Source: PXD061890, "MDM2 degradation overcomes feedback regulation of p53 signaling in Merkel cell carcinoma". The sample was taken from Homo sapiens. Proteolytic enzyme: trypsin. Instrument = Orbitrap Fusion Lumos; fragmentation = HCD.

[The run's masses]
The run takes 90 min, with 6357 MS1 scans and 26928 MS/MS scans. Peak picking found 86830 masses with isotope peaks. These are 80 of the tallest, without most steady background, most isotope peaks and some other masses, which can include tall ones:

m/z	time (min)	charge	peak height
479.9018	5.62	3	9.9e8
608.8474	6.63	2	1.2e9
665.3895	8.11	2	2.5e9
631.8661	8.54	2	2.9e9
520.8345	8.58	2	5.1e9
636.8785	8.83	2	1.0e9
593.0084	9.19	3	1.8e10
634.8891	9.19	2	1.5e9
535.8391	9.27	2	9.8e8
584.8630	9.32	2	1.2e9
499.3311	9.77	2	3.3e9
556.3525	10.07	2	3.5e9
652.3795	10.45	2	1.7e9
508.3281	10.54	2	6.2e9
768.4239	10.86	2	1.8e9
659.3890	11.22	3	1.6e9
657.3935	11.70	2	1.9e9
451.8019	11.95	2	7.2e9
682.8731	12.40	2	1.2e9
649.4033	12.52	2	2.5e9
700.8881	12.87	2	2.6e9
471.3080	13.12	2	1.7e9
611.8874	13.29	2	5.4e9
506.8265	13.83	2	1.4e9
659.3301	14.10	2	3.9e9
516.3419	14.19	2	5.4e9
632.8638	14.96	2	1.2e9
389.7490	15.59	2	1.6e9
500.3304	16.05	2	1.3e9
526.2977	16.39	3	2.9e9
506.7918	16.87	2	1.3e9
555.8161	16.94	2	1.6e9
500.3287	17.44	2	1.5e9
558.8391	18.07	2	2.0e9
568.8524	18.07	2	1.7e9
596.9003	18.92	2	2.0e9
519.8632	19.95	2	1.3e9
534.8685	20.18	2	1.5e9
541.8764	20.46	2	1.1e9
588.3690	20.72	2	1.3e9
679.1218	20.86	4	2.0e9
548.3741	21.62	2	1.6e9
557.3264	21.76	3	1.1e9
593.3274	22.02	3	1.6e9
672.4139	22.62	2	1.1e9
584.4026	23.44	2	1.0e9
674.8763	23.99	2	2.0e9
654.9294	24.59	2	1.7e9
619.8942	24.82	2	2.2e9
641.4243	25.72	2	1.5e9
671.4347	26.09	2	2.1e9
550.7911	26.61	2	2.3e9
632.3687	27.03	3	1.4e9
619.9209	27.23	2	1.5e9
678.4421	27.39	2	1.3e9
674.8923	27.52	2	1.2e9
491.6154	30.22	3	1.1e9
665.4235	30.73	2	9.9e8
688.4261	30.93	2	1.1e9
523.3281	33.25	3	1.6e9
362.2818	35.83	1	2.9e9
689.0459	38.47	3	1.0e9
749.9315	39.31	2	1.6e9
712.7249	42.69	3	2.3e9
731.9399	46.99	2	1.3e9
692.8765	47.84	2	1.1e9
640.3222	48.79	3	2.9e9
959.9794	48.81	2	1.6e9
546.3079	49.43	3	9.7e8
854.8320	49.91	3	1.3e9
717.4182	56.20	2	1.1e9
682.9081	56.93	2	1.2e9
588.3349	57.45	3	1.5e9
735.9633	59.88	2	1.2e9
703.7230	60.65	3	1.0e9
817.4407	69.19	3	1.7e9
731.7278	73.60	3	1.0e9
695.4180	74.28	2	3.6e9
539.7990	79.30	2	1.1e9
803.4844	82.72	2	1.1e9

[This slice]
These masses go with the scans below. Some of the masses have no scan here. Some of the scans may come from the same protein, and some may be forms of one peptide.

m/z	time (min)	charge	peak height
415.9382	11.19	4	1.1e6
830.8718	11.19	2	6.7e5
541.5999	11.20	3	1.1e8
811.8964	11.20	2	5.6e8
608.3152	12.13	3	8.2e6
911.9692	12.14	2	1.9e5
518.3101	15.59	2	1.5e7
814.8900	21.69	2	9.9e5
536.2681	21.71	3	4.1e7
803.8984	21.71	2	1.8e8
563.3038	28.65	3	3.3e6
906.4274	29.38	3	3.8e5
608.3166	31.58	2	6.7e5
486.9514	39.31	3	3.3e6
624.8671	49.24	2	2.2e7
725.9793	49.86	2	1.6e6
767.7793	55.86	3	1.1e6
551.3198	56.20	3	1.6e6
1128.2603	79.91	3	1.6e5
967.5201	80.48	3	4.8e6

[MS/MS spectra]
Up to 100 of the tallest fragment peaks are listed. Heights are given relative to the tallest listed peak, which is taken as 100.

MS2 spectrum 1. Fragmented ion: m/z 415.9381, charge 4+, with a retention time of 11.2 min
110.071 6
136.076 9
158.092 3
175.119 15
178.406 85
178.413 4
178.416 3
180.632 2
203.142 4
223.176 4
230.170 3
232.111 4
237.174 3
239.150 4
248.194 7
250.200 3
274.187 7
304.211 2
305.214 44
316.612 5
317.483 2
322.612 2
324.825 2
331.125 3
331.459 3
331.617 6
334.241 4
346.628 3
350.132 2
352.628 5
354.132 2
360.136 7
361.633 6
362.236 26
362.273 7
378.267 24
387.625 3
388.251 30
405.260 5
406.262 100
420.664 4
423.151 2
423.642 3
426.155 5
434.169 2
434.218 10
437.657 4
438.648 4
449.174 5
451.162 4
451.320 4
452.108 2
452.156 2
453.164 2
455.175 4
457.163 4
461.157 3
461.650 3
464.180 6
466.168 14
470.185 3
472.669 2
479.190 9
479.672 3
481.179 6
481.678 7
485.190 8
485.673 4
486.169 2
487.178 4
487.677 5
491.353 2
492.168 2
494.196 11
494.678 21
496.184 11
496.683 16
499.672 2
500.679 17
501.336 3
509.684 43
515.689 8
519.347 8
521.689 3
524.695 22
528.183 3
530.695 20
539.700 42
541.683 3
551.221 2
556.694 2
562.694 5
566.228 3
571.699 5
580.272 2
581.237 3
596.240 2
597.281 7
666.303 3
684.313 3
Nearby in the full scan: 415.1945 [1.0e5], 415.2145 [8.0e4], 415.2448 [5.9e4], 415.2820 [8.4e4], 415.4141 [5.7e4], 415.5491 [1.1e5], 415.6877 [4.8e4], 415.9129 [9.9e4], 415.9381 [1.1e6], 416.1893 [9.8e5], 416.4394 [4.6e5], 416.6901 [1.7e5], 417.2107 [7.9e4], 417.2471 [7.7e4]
Identified fragments:
175.119  y1 +R
274.187  y2 +V
434.218  y3 +C[Carbamidomethyl]
597.281  y4 +Y
684.313  y5 +S
426.155  y6 2+ +E[Cation:Ca]
499.672  y7 2+ +M[Oxidation]
528.183  y8 2+ +G
571.699  y9 2+ +S
406.262  b1 +[TMTpro]-T
519.347  b2 +L
158.092  y1-NH3
666.303  y5-H2O
496.184  y8-CH4SO 2+
539.700  y9-CH4SO 2+
562.694  y9-H2O 2+
501.336  b2-H2O
378.267  a1
491.353  a2
136.076  Imm-Y
305.214  cleaved tag
First choice: [TMTpro]-TLSGM[Oxidation]ESYC[Carbamidomethyl]VR with a calcium ion in place of two protons (+37.947 Da); the site is not settled
Est. probability: 90%
Protein: T-complex protein 1 subunit delta (CCT4, P50991)

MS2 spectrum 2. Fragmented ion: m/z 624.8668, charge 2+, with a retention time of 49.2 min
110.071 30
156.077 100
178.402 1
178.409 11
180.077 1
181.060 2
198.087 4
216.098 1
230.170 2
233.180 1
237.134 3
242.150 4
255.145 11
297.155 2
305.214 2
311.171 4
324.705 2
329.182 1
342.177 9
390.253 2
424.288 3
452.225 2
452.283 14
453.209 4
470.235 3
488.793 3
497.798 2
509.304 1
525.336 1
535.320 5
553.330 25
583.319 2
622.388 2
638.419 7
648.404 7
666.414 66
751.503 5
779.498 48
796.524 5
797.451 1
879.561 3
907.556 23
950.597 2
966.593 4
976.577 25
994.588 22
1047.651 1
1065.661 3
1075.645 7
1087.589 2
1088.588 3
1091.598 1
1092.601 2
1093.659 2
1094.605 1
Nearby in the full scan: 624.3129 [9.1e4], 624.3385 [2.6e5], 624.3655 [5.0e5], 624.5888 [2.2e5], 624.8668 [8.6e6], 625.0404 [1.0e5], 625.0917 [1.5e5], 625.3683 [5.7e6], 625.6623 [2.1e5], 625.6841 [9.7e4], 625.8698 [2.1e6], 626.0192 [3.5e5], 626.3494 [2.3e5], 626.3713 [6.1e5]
Identified fragments:
156.077  y1 +H
255.145  y2 +V
342.177  y3 +S
470.235  y4 +Q
583.319  y5 +L
797.451  y7 +TL
452.283  b1 +[TMTpro]-F
553.330  b2 +T
666.414  b3 +L
779.498  b4 +L
907.556  b5 +Q
994.588  b6 +S
1093.659  b7 +V
237.134  y2-H2O
452.225  y4-H2O
453.209  y4-NH3
535.320  b2-H2O
648.404  b3-H2O
976.577  b6-H2O
1075.645  b7-H2O
424.288  a1
525.336  a2
638.419  a3
751.503  a4
879.561  a5
966.593  a6
1065.661  a7
198.087  int. QS-H2O
216.098  int. QS
242.150  int. LQ
311.171  int. LQS-H2O
329.182  int. LQS
110.071  Imm-H
305.214  cleaved tag
First choice: [TMTpro]-FTLLQSVH
Est. probability: 99%
Protein: Small ribosomal subunit protein uS10m (MRPS10, P82664)

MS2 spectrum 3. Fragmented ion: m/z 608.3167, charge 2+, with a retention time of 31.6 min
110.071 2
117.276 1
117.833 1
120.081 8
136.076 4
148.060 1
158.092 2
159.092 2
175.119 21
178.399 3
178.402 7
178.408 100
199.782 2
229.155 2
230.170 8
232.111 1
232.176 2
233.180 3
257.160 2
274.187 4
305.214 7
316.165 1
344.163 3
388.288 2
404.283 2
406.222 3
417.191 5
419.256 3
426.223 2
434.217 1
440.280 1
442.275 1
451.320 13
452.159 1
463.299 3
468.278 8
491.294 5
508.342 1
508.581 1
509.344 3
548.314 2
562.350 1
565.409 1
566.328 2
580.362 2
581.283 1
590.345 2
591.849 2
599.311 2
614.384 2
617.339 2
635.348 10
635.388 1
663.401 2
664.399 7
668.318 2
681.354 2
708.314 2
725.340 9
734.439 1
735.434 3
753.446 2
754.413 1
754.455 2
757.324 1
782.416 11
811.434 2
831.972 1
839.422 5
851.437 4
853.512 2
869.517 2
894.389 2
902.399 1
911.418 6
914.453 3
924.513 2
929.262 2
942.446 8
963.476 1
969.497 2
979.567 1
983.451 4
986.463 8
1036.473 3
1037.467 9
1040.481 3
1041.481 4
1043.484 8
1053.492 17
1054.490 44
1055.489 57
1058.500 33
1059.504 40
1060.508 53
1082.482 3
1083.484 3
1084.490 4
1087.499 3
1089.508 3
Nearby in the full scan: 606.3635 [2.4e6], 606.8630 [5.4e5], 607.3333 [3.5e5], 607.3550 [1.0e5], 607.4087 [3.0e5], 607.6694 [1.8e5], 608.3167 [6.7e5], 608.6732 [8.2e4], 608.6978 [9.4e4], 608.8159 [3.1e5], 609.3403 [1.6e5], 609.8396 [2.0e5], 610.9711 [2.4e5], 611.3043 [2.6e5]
Identified fragments:
175.119  y1 +R
274.187  y2 +V
434.217  y3 +C[Carbamidomethyl]
581.283  y4 +F
668.318  y5 +S
725.340  y6 +G
491.294  b1 +[TMTpro]-W
548.314  b2 +G
635.348  b3 +S
782.416  b4 +F
942.446  b5 +C[Carbamidomethyl]
158.092  y1-NH3
257.160  y2-NH3
417.191  y3-NH3
708.314  y6-NH3
617.339  b3-H2O
463.299  a1
914.453  a5
599.311  precursor-H2O 2+
120.081  Imm-F
159.092  Imm-W
305.214  cleaved tag
First choice: [TMTpro]-WGSFC[Carbamidomethyl]VR
Est. probability: 99%
Protein: NPC intracellular cholesterol transporter 1 (NPC1, O15118)

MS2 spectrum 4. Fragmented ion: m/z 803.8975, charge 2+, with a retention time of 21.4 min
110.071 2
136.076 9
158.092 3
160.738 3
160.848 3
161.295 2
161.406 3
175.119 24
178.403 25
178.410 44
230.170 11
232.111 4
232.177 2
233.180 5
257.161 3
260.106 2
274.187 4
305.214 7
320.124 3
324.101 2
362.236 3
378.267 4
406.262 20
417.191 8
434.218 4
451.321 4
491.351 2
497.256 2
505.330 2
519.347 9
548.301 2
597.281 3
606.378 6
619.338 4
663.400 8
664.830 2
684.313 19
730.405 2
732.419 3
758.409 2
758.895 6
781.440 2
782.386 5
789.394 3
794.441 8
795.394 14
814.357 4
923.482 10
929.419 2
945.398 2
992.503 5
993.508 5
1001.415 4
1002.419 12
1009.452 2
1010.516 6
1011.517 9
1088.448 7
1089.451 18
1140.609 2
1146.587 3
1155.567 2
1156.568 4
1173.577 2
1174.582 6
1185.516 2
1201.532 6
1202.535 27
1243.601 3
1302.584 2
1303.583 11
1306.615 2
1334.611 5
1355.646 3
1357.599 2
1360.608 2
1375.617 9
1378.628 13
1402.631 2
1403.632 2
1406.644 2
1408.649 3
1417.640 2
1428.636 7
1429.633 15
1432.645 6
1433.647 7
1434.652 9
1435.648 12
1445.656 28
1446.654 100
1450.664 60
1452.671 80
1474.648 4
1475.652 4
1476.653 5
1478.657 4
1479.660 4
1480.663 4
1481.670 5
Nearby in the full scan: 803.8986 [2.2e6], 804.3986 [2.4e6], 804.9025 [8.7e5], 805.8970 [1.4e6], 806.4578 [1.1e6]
Compared with scan 1, the neutral mass is about 53.94 Da lighter. The peaks in common include that scan's b1, b2, y1, y2, y3, y4 and y5.
Identified fragments:
175.119  y1 +R
274.187  y2 +V
434.218  y3 +C[Carbamidomethyl]
597.281  y4 +Y
684.313  y5 +S
1001.415  y8 +GME
1088.448  y9 +S
1201.532  y10 +L
406.262  b1 +[TMTpro]-T
519.347  b2 +L
606.378  b3 +S
663.400  b4 +G
794.441  b5 +M
923.482  b6 +E
1010.516  b7 +S
1173.577  b8 +Y
158.092  y1-NH3
257.161  y2-NH3
417.191  y3-NH3
992.503  b7-H2O
1155.567  b8-H2O
378.267  a1
491.351  a2
136.076  Imm-Y
305.214  cleaved tag
993.508  b7-H2O iso1
First choice: [TMTpro]-TLSGMESYC[Carbamidomethyl]VR
Est. probability: 99%
Protein: T-complex protein 1 subunit delta (CCT4, P50991)

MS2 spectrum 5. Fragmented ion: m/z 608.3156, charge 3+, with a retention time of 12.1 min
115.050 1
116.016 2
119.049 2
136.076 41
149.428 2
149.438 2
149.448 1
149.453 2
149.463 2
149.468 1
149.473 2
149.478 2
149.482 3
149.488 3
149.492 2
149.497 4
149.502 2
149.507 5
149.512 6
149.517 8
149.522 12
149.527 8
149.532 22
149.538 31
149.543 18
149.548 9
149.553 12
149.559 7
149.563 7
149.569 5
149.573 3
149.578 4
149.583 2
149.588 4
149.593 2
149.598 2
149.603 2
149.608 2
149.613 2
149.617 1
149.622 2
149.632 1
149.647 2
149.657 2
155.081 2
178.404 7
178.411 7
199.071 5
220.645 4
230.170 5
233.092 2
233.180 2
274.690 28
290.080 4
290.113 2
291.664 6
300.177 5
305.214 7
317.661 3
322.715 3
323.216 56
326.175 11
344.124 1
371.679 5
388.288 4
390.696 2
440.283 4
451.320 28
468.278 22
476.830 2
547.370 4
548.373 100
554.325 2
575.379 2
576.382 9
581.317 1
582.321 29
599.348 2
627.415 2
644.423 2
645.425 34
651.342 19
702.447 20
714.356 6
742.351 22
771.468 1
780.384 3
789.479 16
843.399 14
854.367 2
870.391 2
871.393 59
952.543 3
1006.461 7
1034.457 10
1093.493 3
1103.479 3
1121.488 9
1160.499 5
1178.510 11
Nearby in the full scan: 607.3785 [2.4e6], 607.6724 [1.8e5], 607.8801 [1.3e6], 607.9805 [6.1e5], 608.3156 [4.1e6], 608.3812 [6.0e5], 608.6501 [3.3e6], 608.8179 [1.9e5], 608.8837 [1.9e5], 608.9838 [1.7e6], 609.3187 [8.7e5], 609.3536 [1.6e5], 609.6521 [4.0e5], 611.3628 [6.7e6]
Identified fragments:
451.320  y1 +K[TMTpro]
548.373  y2 +P
274.690  y2 2+
645.425  y3 +P
323.216  y3 2+
702.447  y4 +G
789.479  y5 +S
952.543  y6 +Y
468.278  b1 +[TMTpro]-Y
582.321  b2 +N
742.351  b3 +C[Carbamidomethyl]
871.393  b4 +E
1034.457  b5 +Y
1121.488  b6 +S
1178.510  b7 +G
627.415  y3-H2O
771.468  y5-H2O
854.367  b4-NH3
1103.479  b6-H2O
1160.499  b7-H2O
440.283  a1
554.325  a2
714.356  a3
843.399  a4
1006.461  a5
1093.493  a6
155.081  int. GP
290.080  int. C[Carbamidomethyl]E
136.076  Imm-Y
305.214  cleaved tag
First choice: [TMTpro]-YNC[Carbamidomethyl]EYSGPPK[TMTpro]
Est. probability: 99%
Protein: NPC intracellular cholesterol transporter 1 (NPC1, O15118)

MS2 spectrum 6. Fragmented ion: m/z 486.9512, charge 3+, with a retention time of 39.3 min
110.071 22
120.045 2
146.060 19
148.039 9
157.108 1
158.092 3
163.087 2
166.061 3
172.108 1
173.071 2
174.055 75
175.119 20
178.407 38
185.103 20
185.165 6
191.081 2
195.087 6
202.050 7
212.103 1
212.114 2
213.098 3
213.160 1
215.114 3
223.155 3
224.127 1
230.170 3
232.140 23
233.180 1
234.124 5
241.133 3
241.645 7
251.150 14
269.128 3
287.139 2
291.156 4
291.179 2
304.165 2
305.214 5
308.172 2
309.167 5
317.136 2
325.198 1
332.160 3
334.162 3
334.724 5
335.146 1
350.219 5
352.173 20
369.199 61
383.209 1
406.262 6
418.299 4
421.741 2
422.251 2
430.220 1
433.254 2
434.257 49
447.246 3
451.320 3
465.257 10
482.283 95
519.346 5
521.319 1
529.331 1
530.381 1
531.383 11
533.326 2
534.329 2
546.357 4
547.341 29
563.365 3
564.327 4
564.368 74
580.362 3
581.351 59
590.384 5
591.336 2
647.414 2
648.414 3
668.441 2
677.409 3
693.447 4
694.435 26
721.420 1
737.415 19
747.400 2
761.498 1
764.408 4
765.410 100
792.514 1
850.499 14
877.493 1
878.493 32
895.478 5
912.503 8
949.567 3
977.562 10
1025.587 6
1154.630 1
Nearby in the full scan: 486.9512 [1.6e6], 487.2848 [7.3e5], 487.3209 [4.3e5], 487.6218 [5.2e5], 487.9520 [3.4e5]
Identified fragments:
175.119  y1 +R
232.140  y2 +G
369.199  y3 +H
185.103  y3 2+
482.283  y4 +I
241.645  y4 2+
581.351  y5 +V
291.179  y5 2+
694.435  y6 +L
912.503  y7 +W[Dioxidation]
1025.587  y8 +L
434.257  b1 +[TMTpro]-E
547.341  b2 +L
765.410  b3 +W[Dioxidation]
878.493  b4 +L
977.562  b5 +V
157.108  y1-H2O
158.092  y1-NH3
215.114  y2-NH3
352.173  y3-NH3
465.257  y4-NH3
564.327  y5-NH3
677.409  y6-NH3
895.478  y7-NH3
529.331  b2-H2O
747.400  b3-H2O
406.262  a1
519.346  a2
737.415  a3
850.499  a4
949.567  a5
185.165  int. LV-CO
195.087  int. HG
213.160  int. LV
223.155  int. IH-CO
251.150  int. IH
304.165  int. LW[Dioxidation]-CO
308.172  int. IHG
332.160  int. LW[Dioxidation]
350.219  int. VIH
110.071  Imm-H
305.214  cleaved tag
First choice: [TMTpro]-ELW[Dioxidation]LVIHGR
Est. probability: 90%
Protein: Cytochrome b5 type B (CYB5B, O43169)

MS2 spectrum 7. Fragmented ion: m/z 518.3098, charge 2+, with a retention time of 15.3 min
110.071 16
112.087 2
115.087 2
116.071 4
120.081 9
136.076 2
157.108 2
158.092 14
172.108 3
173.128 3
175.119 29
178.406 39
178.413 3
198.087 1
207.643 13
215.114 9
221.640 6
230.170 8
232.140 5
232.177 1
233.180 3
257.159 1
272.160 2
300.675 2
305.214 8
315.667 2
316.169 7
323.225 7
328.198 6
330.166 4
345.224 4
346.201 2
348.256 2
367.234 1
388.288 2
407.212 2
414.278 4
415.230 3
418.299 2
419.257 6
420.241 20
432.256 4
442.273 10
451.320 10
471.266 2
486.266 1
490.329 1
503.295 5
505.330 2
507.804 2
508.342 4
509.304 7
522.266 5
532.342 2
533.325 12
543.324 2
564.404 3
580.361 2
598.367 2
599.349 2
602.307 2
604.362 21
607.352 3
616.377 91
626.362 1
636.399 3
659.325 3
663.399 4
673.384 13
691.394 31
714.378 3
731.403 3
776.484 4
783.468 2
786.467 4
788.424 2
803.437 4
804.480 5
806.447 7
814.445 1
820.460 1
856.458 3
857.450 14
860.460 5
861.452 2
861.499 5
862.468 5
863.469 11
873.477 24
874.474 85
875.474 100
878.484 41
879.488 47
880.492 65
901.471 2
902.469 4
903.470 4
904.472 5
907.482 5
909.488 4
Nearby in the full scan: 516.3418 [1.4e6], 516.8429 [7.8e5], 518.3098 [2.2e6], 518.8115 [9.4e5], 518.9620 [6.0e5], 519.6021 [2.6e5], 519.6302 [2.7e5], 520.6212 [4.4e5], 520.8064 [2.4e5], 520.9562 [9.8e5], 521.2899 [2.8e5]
Identified fragments:
175.119  y1 +R
232.140  y2 +G
345.224  y3 +L
432.256  y4 +S
503.295  y5 +A
616.377  y6 +L
420.241  b1 +[TMTpro]-D
533.325  b2 +L
604.362  b3 +A
691.394  b4 +S
804.480  b5 +L
861.499  b6 +G
157.108  y1-H2O
158.092  y1-NH3
215.114  y2-NH3
328.198  y3-NH3
415.230  y4-NH3
486.266  y5-NH3
598.367  y6-H2O
599.349  y6-NH3
673.384  b4-H2O
786.467  b5-H2O
505.330  a2
663.399  a4
776.484  a5
509.304  precursor-H2O 2+
272.160  int. LAS
112.087  Imm-R-NH3
305.214  cleaved tag
First choice: [TMTpro]-DLASLGR
Est. probability: 99%
Protein: Vitamin D-binding protein (GC, Q3MHN5, Bos taurus), a common contaminant

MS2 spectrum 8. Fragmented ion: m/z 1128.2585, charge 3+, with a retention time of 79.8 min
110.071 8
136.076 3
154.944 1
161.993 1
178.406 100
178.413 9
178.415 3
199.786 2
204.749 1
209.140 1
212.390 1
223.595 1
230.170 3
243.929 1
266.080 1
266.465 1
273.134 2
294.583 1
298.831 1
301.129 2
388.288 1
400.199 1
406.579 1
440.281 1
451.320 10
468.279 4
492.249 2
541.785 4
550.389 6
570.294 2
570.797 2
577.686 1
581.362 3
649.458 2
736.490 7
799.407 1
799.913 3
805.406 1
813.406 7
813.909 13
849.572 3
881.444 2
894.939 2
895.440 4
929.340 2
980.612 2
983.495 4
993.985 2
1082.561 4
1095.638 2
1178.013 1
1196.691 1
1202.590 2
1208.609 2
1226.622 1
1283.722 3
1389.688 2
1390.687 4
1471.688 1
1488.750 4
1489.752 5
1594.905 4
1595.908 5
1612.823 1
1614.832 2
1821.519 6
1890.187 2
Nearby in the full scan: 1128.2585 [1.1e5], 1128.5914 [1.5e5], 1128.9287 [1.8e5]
Identified fragments:
451.320  y1 +K[TMTpro]
550.389  y2 +V
649.458  y3 +V
736.490  y4 +S
849.572  y5 +L
980.612  y6 +M
1095.638  y7 +D
1196.691  y8 +T
1283.722  y9 +S
1594.905  y12 +PTI
468.279  b1 +[TMTpro]-Y
581.362  b2 +I
983.495  b6
1082.561  b7 +V
1226.622  b9 +GS
1389.688  b10 +Y
1488.750  b11 +V
813.406  b12 2+ +H
894.939  b13 2+ +Y
993.985  b15 2+ +PT
1208.609  b9-H2O
440.281  a1
400.199  int. YVH
110.071  Imm-H
136.076  Imm-Y
1390.687  b10 iso1
1489.752  b11 iso1
1595.908  y12 iso1
First choice: [TMTpro]-YIGGC[Carbamidomethyl]QVGSYVHYPTISTDMLSVVK[TMTpro]
Est. probability: 99%
Protein: GDP-Man:Man(3)GlcNAc(2)-PP-Dol alpha-1,2-mannosyltransferase (ALG11, Q2TAA5)

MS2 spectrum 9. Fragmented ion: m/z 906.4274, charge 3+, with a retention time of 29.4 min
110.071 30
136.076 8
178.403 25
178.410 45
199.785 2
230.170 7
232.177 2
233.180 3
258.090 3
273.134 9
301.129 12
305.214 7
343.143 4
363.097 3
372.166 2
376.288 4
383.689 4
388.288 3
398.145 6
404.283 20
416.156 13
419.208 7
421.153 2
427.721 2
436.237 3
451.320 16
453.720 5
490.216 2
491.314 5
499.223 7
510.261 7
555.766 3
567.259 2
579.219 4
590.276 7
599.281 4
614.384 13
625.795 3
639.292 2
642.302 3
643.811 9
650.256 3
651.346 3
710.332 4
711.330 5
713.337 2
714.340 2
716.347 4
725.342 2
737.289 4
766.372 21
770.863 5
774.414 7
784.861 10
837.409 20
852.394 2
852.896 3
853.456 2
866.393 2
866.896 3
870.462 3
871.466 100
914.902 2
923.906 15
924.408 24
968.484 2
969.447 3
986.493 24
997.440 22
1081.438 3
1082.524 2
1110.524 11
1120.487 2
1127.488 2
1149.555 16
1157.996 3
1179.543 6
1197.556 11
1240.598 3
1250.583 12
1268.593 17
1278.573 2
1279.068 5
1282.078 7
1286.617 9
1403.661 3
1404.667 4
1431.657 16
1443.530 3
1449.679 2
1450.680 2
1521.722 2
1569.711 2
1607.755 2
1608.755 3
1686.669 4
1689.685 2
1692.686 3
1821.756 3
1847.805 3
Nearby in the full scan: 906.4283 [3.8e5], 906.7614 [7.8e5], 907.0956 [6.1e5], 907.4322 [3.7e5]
Identified fragments:
451.320  y1 +K[TMTpro]
614.384  y2 +Y
774.414  y3 +C[Carbamidomethyl]
871.466  y4 +P
436.237  y4 2+
986.493  y5 +D
1149.555  y6 +Y
1286.617  y7 +H
643.811  y7 2+
1449.679  y8 +Y
725.342  y8 2+
1607.755  y10 +SA
404.283  b1 +[TMTpro]-V
491.314  b2 +S
651.346  b3 +C[Carbamidomethyl]
766.372  b4 +D
837.409  b5 +A
997.440  b6 +C[Carbamidomethyl]
1110.524  b7 +L
1197.556  b8 +S
1268.593  b9 +A
1431.657  b10 +Y
784.861  b11 2+ +H
866.393  b12 2+ +Y
923.906  b13 2+ +D
853.456  y4-H2O
427.721  y4-NH3 2+
968.484  y5-H2O
1179.543  b8-H2O
1250.583  b9-H2O
914.902  b13-H2O 2+
376.288  a1
969.447  a6
1082.524  a7
1240.598  a9
1403.661  a10
258.090  int. PC[Carbamidomethyl]
273.134  int. YH-CO
301.129  int. YH
363.097  int. SC[Carbamidomethyl]D
372.166  int. AYH
416.156  int. HYD
421.153  int. PC[Carbamidomethyl]Y
579.219  int. YHYD
110.071  Imm-H
136.076  Imm-Y
305.214  cleaved tag
866.896  b12 2+ iso1
924.408  b13 2+ iso1
1404.667  a10 iso1
1450.680  y8 iso1
1608.755  y10 iso1
First choice: [TMTpro]-VSC[Carbamidomethyl]DAC[Carbamidomethyl]LSAYHYDPC[Carbamidomethyl]YK[TMTpro]
Est. probability: 99%
Protein: Spermatogenesis-associated protein 2 (SPATA2, Q9UM82)

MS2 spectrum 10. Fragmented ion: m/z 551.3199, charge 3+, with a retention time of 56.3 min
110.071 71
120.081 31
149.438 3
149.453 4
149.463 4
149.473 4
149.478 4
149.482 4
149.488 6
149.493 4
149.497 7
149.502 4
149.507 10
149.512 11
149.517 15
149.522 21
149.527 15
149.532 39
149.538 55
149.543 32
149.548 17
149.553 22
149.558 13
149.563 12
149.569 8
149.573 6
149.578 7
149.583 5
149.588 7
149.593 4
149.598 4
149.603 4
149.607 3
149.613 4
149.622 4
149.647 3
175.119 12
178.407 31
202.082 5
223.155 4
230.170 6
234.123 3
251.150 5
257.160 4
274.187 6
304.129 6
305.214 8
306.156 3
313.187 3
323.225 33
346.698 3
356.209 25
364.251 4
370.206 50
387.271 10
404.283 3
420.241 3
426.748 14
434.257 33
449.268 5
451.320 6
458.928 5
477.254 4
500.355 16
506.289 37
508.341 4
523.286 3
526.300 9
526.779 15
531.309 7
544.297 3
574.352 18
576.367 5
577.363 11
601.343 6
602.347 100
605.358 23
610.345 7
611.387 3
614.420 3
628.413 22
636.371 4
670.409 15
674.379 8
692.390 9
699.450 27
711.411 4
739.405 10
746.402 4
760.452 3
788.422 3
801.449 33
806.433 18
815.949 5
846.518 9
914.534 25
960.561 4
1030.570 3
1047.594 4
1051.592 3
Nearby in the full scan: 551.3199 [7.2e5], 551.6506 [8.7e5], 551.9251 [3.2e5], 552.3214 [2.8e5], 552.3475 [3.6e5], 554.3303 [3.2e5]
Identified fragments:
175.119  y1 +R
274.187  y2 +V
387.271  y3 +I
500.355  y4 +L
628.413  y5 +Q
699.450  y6 +A
846.518  y7 +F
960.561  y8 +N
1047.594  y9 +S
602.347  y11 2+ +GV
449.268  b2 +[TMTpro]-GS
506.289  b3 +G
605.358  b4 +V
692.390  b5 +S
806.433  b6 +N
257.160  y2-NH3
611.387  y5-NH3
1030.570  y9-NH3
674.379  b5-H2O
788.422  b6-H2O
577.363  a4
313.187  int. AQL
120.081  Imm-F
305.214  cleaved tag
First choice: [TMTpro]-GSGVSNFAQLIVR
Est. probability: 99%
Protein: Receptor-type tyrosine-protein phosphatase kappa (PTPRK, Q15262)

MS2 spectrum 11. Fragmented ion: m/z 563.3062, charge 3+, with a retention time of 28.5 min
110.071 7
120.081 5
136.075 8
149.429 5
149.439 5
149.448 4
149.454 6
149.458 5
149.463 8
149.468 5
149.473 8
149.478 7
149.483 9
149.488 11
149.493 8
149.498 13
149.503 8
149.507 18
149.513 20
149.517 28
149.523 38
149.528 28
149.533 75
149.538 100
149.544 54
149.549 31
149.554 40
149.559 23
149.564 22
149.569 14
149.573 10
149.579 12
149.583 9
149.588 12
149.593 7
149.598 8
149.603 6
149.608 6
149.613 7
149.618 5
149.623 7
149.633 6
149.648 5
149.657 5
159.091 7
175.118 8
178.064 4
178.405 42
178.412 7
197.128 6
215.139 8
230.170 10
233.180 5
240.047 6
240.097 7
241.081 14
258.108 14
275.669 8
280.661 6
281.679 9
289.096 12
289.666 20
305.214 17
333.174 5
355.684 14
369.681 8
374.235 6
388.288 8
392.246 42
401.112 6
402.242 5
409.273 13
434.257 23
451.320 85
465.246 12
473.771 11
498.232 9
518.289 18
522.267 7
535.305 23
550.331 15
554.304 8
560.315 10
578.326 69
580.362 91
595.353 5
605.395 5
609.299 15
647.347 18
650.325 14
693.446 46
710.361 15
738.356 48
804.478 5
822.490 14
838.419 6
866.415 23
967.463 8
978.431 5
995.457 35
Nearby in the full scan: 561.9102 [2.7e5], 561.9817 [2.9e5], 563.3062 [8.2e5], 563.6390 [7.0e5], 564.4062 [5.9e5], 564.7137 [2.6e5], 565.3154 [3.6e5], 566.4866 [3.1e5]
Identified fragments:
451.320  y1 +K[TMTpro]
580.362  y2 +E
693.446  y3 +L
822.490  y4 +E
392.246  b1 +[TMTpro]-S
578.326  b2 +W
738.356  b3 +C[Carbamidomethyl]
866.415  b4 +Q
995.457  b5 +E
281.679  y2-H2O 2+
804.478  y4-H2O
560.315  b2-H2O
978.431  b5-NH3
550.331  a2
710.361  a3
838.419  a4
967.463  a5
159.091  Imm-W
305.214  cleaved tag
First choice: [TMTpro]-SWC[Carbamidomethyl]QELEK[TMTpro]
Est. probability: 99%
Protein: Centrosome-associated protein CEP250 (CEP250, Q9BV73)

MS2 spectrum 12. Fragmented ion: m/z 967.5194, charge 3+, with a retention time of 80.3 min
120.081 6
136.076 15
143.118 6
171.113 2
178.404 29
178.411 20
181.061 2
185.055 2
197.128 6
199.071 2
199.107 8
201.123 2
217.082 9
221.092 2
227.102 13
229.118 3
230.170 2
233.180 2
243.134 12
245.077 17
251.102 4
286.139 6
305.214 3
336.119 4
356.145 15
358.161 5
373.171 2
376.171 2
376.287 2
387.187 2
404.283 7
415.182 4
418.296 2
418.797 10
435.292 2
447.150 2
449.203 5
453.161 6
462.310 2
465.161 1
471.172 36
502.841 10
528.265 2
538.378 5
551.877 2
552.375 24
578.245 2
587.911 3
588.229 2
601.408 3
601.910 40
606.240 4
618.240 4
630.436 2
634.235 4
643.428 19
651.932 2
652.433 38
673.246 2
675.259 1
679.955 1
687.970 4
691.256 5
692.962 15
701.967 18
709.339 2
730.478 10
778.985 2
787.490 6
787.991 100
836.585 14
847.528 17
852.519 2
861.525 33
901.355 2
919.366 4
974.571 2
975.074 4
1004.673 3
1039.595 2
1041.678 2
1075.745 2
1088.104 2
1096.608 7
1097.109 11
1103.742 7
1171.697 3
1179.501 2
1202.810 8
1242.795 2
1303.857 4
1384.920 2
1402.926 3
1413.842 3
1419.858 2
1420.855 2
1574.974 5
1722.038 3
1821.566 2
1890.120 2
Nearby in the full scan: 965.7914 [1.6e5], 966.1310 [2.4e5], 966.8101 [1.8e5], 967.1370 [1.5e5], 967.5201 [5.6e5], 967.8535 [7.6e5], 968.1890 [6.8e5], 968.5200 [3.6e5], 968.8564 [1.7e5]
Identified fragments:
376.171  y3 +DEI
709.339  y6 +YGL
1179.501  y10
404.283  b1 +[TMTpro]-V
836.585  b2 +K[TMTpro]
418.797  b2 2+
1004.673  b4 +PA
502.841  b4 2+
1103.742  b5 +V
552.375  b5 2+
1202.810  b6 +V
601.910  b6 2+
1303.857  b7 +T
652.433  b7 2+
1402.926  b8 +V
701.967  b8 2+
730.478  b9 2+ +G
1574.974  b10 +D
787.991  b10 2+
1722.038  b11 +F
861.525  b11 2+
974.571  b13 2+ +PE
1096.608  b15 2+ +ED
243.134  y2-H2O
358.161  y3-H2O
528.265  y5-H2O
643.428  b7-H2O 2+
1384.920  b8-H2O
692.962  b8-H2O 2+
778.985  b10-H2O 2+
852.519  b11-H2O 2+
376.287  a1
1075.745  a5
143.118  int. AV-CO
171.113  int. AV
199.107  int. PE-CO
201.123  int. VT
217.082  int. ED-CO
221.092  int. YG
227.102  int. PE
229.118  int. LD
245.077  int. ED
286.139  int. GLD
336.119  int. DYG
356.145  int. PEE
373.171  int. TVGD
415.182  int. GLDE
449.203  int. DYGL
465.161  int. EDYG
471.172  int. PEED
634.235  int. PEEDY
691.256  int. PEEDYG
120.081  Imm-F
136.076  Imm-Y
305.214  cleaved tag
975.074  b13 2+ iso1
1097.109  b15 2+ iso1
First choice: [TMTpro]-VK[TMTpro]PAVVTVGDFPEEDYGLDEI
Est. probability: 99%
Protein: Tubulin-folding cofactor B (TBCB, Q99426)

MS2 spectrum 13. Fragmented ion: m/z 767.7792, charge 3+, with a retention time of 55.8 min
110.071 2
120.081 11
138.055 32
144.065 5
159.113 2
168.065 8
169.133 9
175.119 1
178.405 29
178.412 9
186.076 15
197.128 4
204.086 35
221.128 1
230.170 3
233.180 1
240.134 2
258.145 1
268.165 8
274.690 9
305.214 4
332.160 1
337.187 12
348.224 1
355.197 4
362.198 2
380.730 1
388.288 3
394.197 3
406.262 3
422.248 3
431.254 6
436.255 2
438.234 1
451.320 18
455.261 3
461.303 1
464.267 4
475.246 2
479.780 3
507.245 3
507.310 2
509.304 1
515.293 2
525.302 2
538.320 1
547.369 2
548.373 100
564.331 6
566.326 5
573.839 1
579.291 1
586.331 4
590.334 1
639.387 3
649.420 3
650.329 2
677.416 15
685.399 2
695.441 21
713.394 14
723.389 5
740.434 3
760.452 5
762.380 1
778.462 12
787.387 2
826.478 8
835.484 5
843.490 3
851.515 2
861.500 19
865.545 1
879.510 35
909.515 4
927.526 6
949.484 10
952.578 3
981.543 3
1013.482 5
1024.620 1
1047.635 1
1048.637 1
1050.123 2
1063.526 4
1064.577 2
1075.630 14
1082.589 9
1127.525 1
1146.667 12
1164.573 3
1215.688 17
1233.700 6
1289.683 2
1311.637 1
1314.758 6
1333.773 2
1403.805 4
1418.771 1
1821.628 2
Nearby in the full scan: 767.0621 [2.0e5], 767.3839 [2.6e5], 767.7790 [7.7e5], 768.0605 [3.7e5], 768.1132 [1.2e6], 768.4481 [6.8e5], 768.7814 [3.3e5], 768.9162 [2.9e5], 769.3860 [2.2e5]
Identified fragments: none made
First choice: none found

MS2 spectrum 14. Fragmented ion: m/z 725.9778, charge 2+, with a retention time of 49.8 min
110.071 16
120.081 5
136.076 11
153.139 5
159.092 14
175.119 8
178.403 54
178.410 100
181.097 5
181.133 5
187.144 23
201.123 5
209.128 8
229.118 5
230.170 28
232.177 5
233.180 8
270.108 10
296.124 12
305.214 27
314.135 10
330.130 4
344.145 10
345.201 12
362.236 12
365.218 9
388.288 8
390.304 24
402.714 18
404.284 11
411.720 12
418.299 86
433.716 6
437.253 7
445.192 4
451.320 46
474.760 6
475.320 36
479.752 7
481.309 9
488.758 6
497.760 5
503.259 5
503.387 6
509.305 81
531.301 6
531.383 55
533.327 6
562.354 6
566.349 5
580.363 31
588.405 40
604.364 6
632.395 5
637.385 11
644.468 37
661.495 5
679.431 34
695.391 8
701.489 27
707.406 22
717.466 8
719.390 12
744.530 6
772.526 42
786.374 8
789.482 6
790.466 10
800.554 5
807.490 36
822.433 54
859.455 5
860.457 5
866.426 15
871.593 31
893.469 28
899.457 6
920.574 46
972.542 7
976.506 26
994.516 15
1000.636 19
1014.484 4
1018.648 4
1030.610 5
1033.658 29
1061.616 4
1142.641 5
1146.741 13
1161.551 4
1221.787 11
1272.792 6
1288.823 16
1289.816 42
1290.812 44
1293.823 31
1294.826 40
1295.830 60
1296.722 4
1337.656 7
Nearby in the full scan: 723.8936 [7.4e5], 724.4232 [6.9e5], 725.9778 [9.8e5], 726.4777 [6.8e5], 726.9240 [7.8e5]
Identified fragments:
451.320  y1 +K[TMTpro]
580.363  y2 +E
679.431  y3 +V
807.490  y4 +Q
920.574  y5 +L
1033.658  y6 +I
418.299  b1 +[TMTpro]-L
531.383  b2 +I
644.468  b3 +L
772.526  b4 +Q
871.593  b5 +V
1000.636  b6 +E
562.354  y2-H2O
789.482  y4-H2O
790.466  y4-NH3
390.304  a1
503.387  a2
744.530  a4
717.466  precursor-NH3 2+
305.214  cleaved tag
First choice: [TMTpro]-LILQVEK[TMTpro]
Est. probability: 98%
Protein: Receptor-type tyrosine-protein phosphatase kappa (PTPRK, Q15262)

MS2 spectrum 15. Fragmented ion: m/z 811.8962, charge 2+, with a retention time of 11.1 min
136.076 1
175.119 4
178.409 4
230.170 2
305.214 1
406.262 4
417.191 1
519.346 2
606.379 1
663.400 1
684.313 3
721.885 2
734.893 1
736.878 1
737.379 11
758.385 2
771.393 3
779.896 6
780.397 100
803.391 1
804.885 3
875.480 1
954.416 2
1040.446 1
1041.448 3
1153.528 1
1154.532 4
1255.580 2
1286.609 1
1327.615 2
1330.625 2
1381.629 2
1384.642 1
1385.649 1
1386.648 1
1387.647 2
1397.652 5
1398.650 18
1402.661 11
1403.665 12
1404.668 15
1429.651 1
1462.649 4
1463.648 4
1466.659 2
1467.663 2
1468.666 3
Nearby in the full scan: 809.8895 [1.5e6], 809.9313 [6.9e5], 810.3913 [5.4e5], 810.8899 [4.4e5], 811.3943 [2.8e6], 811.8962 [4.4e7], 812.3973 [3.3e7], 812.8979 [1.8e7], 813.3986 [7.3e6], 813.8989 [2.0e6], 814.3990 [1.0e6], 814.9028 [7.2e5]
Compared with scan 4, the neutral mass is about 16.00 Da heavier. Recurring here: that scan's b1, b2, b3, b4, y1 and y5.
Identified fragments:
175.119  y1 +R
684.313  y5
406.262  b1 +[TMTpro]-T
519.346  b2 +L
606.379  b3 +S
663.400  b4 +G
417.191  y3-NH3
1040.446  y9-CH4SO
1153.528  y10-CH4SO
875.480  b6-CH4SO
779.896  precursor-CH4SO 2+
136.076  Imm-Y
305.214  cleaved tag
First choice: [TMTpro]-TLSGM[Oxidation]ESYC[Carbamidomethyl]VR
Est. probability: 90%
Protein: T-complex protein 1 subunit delta (CCT4, P50991)

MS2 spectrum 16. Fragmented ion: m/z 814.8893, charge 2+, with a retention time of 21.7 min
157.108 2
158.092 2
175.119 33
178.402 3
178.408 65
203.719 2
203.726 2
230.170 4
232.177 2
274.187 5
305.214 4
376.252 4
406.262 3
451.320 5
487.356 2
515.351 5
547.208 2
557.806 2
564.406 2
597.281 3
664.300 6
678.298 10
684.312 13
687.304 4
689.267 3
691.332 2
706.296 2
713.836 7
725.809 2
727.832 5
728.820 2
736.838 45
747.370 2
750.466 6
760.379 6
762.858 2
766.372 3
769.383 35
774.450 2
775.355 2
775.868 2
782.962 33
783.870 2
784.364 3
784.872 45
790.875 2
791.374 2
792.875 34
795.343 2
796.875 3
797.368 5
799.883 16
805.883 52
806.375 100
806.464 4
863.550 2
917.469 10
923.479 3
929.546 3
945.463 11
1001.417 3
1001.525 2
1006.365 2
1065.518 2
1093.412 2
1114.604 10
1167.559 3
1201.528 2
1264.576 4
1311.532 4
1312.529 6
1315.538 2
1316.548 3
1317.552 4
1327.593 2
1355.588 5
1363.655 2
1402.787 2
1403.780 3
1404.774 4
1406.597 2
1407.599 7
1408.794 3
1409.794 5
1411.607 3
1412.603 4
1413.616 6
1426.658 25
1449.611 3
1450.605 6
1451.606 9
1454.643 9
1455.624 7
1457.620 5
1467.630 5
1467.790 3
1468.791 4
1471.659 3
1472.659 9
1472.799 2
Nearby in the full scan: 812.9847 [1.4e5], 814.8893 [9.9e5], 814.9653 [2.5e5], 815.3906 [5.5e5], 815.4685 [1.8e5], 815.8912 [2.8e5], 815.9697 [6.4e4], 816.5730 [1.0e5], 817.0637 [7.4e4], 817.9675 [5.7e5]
Against scan 4, this peptide measures about 21.98 Da heavier. The peaks in common include scan 4's b1, y1, y2, y4 and y5. Shifted by that mass: that scan's b6 to 945.463.
Identified fragments:
175.119  y1 +R
274.187  y2 +V
597.281  y4 +YC[Carbamidomethyl]
684.312  y5 +S
406.262  b1 +[TMTpro]-T
945.463  b6
1355.588  b9 +SYC[Carbamidomethyl]
157.108  y1-H2O
158.092  y1-NH3
1006.365  y8-NH3
1093.412  y9-NH3
547.208  y9-NH3 2+
917.469  a6
1327.593  a9
805.883  precursor-H2O 2+
806.375  precursor-NH3 2+
305.214  cleaved tag
First choice: [TMTpro]-TLSGMESYC[Carbamidomethyl]VR with a sodium ion in place of a proton (+21.982 Da); the site is not settled
Est. probability: 50%
Competing matches: anything else (confidence 50%)
Protein: T-complex protein 1 subunit delta (CCT4, P50991), if the peptide is right

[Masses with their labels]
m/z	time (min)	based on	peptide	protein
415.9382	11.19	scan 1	[TMTpro]-TLSGM[Oxidation]ESYC[Carbamidomethyl]VR and a calcium ion in place of two protons (+37.947 Da), position not fixed by the fragments	CCT4
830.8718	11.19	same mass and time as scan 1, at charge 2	[TMTpro]-TLSGM[Oxidation]ESYC[Carbamidomethyl]VR, carrying a calcium ion in place of two protons (+37.947 Da) at an undetermined site	CCT4
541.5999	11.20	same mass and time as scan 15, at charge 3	[TMTpro]-TLSGM[Oxidation]ESYC[Carbamidomethyl]VR	CCT4
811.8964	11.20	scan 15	[TMTpro]-TLSGM[Oxidation]ESYC[Carbamidomethyl]VR	CCT4
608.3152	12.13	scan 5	[TMTpro]-YNC[Carbamidomethyl]EYSGPPK[TMTpro]	NPC1
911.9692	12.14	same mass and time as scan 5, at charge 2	[TMTpro]-YNC[Carbamidomethyl]EYSGPPK[TMTpro]	NPC1
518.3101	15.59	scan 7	[TMTpro]-DLASLGR	GC of Bos taurus, a contaminant
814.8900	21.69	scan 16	[TMTpro]-TLSGMESYC[Carbamidomethyl]VR, carrying a sodium ion in place of a proton (+21.982 Da) at an undetermined site (uncertain)	CCT4, if the peptide is right
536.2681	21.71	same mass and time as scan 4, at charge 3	[TMTpro]-TLSGMESYC[Carbamidomethyl]VR	CCT4
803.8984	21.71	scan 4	[TMTpro]-TLSGMESYC[Carbamidomethyl]VR	CCT4
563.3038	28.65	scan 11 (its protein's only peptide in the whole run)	[TMTpro]-SWC[Carbamidomethyl]QELEK[TMTpro]	CEP250 (rests on one peptide)
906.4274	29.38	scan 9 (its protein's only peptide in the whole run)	[TMTpro]-VSC[Carbamidomethyl]DAC[Carbamidomethyl]LSAYHYDPC[Carbamidomethyl]YK[TMTpro]	SPATA2 (rests on one peptide)
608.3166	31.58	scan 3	[TMTpro]-WGSFC[Carbamidomethyl]VR	NPC1
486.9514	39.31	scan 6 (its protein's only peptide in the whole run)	[TMTpro]-ELW[Dioxidation]LVIHGR	CYB5B (rests on one peptide)
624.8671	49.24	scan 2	[TMTpro]-FTLLQSVH	MRPS10
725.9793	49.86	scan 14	[TMTpro]-LILQVEK[TMTpro]	PTPRK
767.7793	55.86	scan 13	unassigned	-
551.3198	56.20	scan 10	[TMTpro]-GSGVSNFAQLIVR	PTPRK
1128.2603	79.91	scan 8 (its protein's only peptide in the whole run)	[TMTpro]-YIGGC[Carbamidomethyl]QVGSYVHYPTISTDMLSVVK[TMTpro]	ALG11 (rests on one peptide)
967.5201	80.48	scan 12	[TMTpro]-VK[TMTpro]PAVVTVGDFPEEDYGLDEI	TBCB

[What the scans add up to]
- Scans 3 and 5: 2 peptides of NPC intracellular cholesterol transporter 1 (NPC1, O15118). These scans cover residues 40-49 and 342-348 of its 1278 residues.
- Scans 10 and 14: 2 peptides of Receptor-type tyrosine-protein phosphatase kappa (PTPRK, Q15262). These scans cover residues 277-289 and 1354-1360 of its 1439 residues.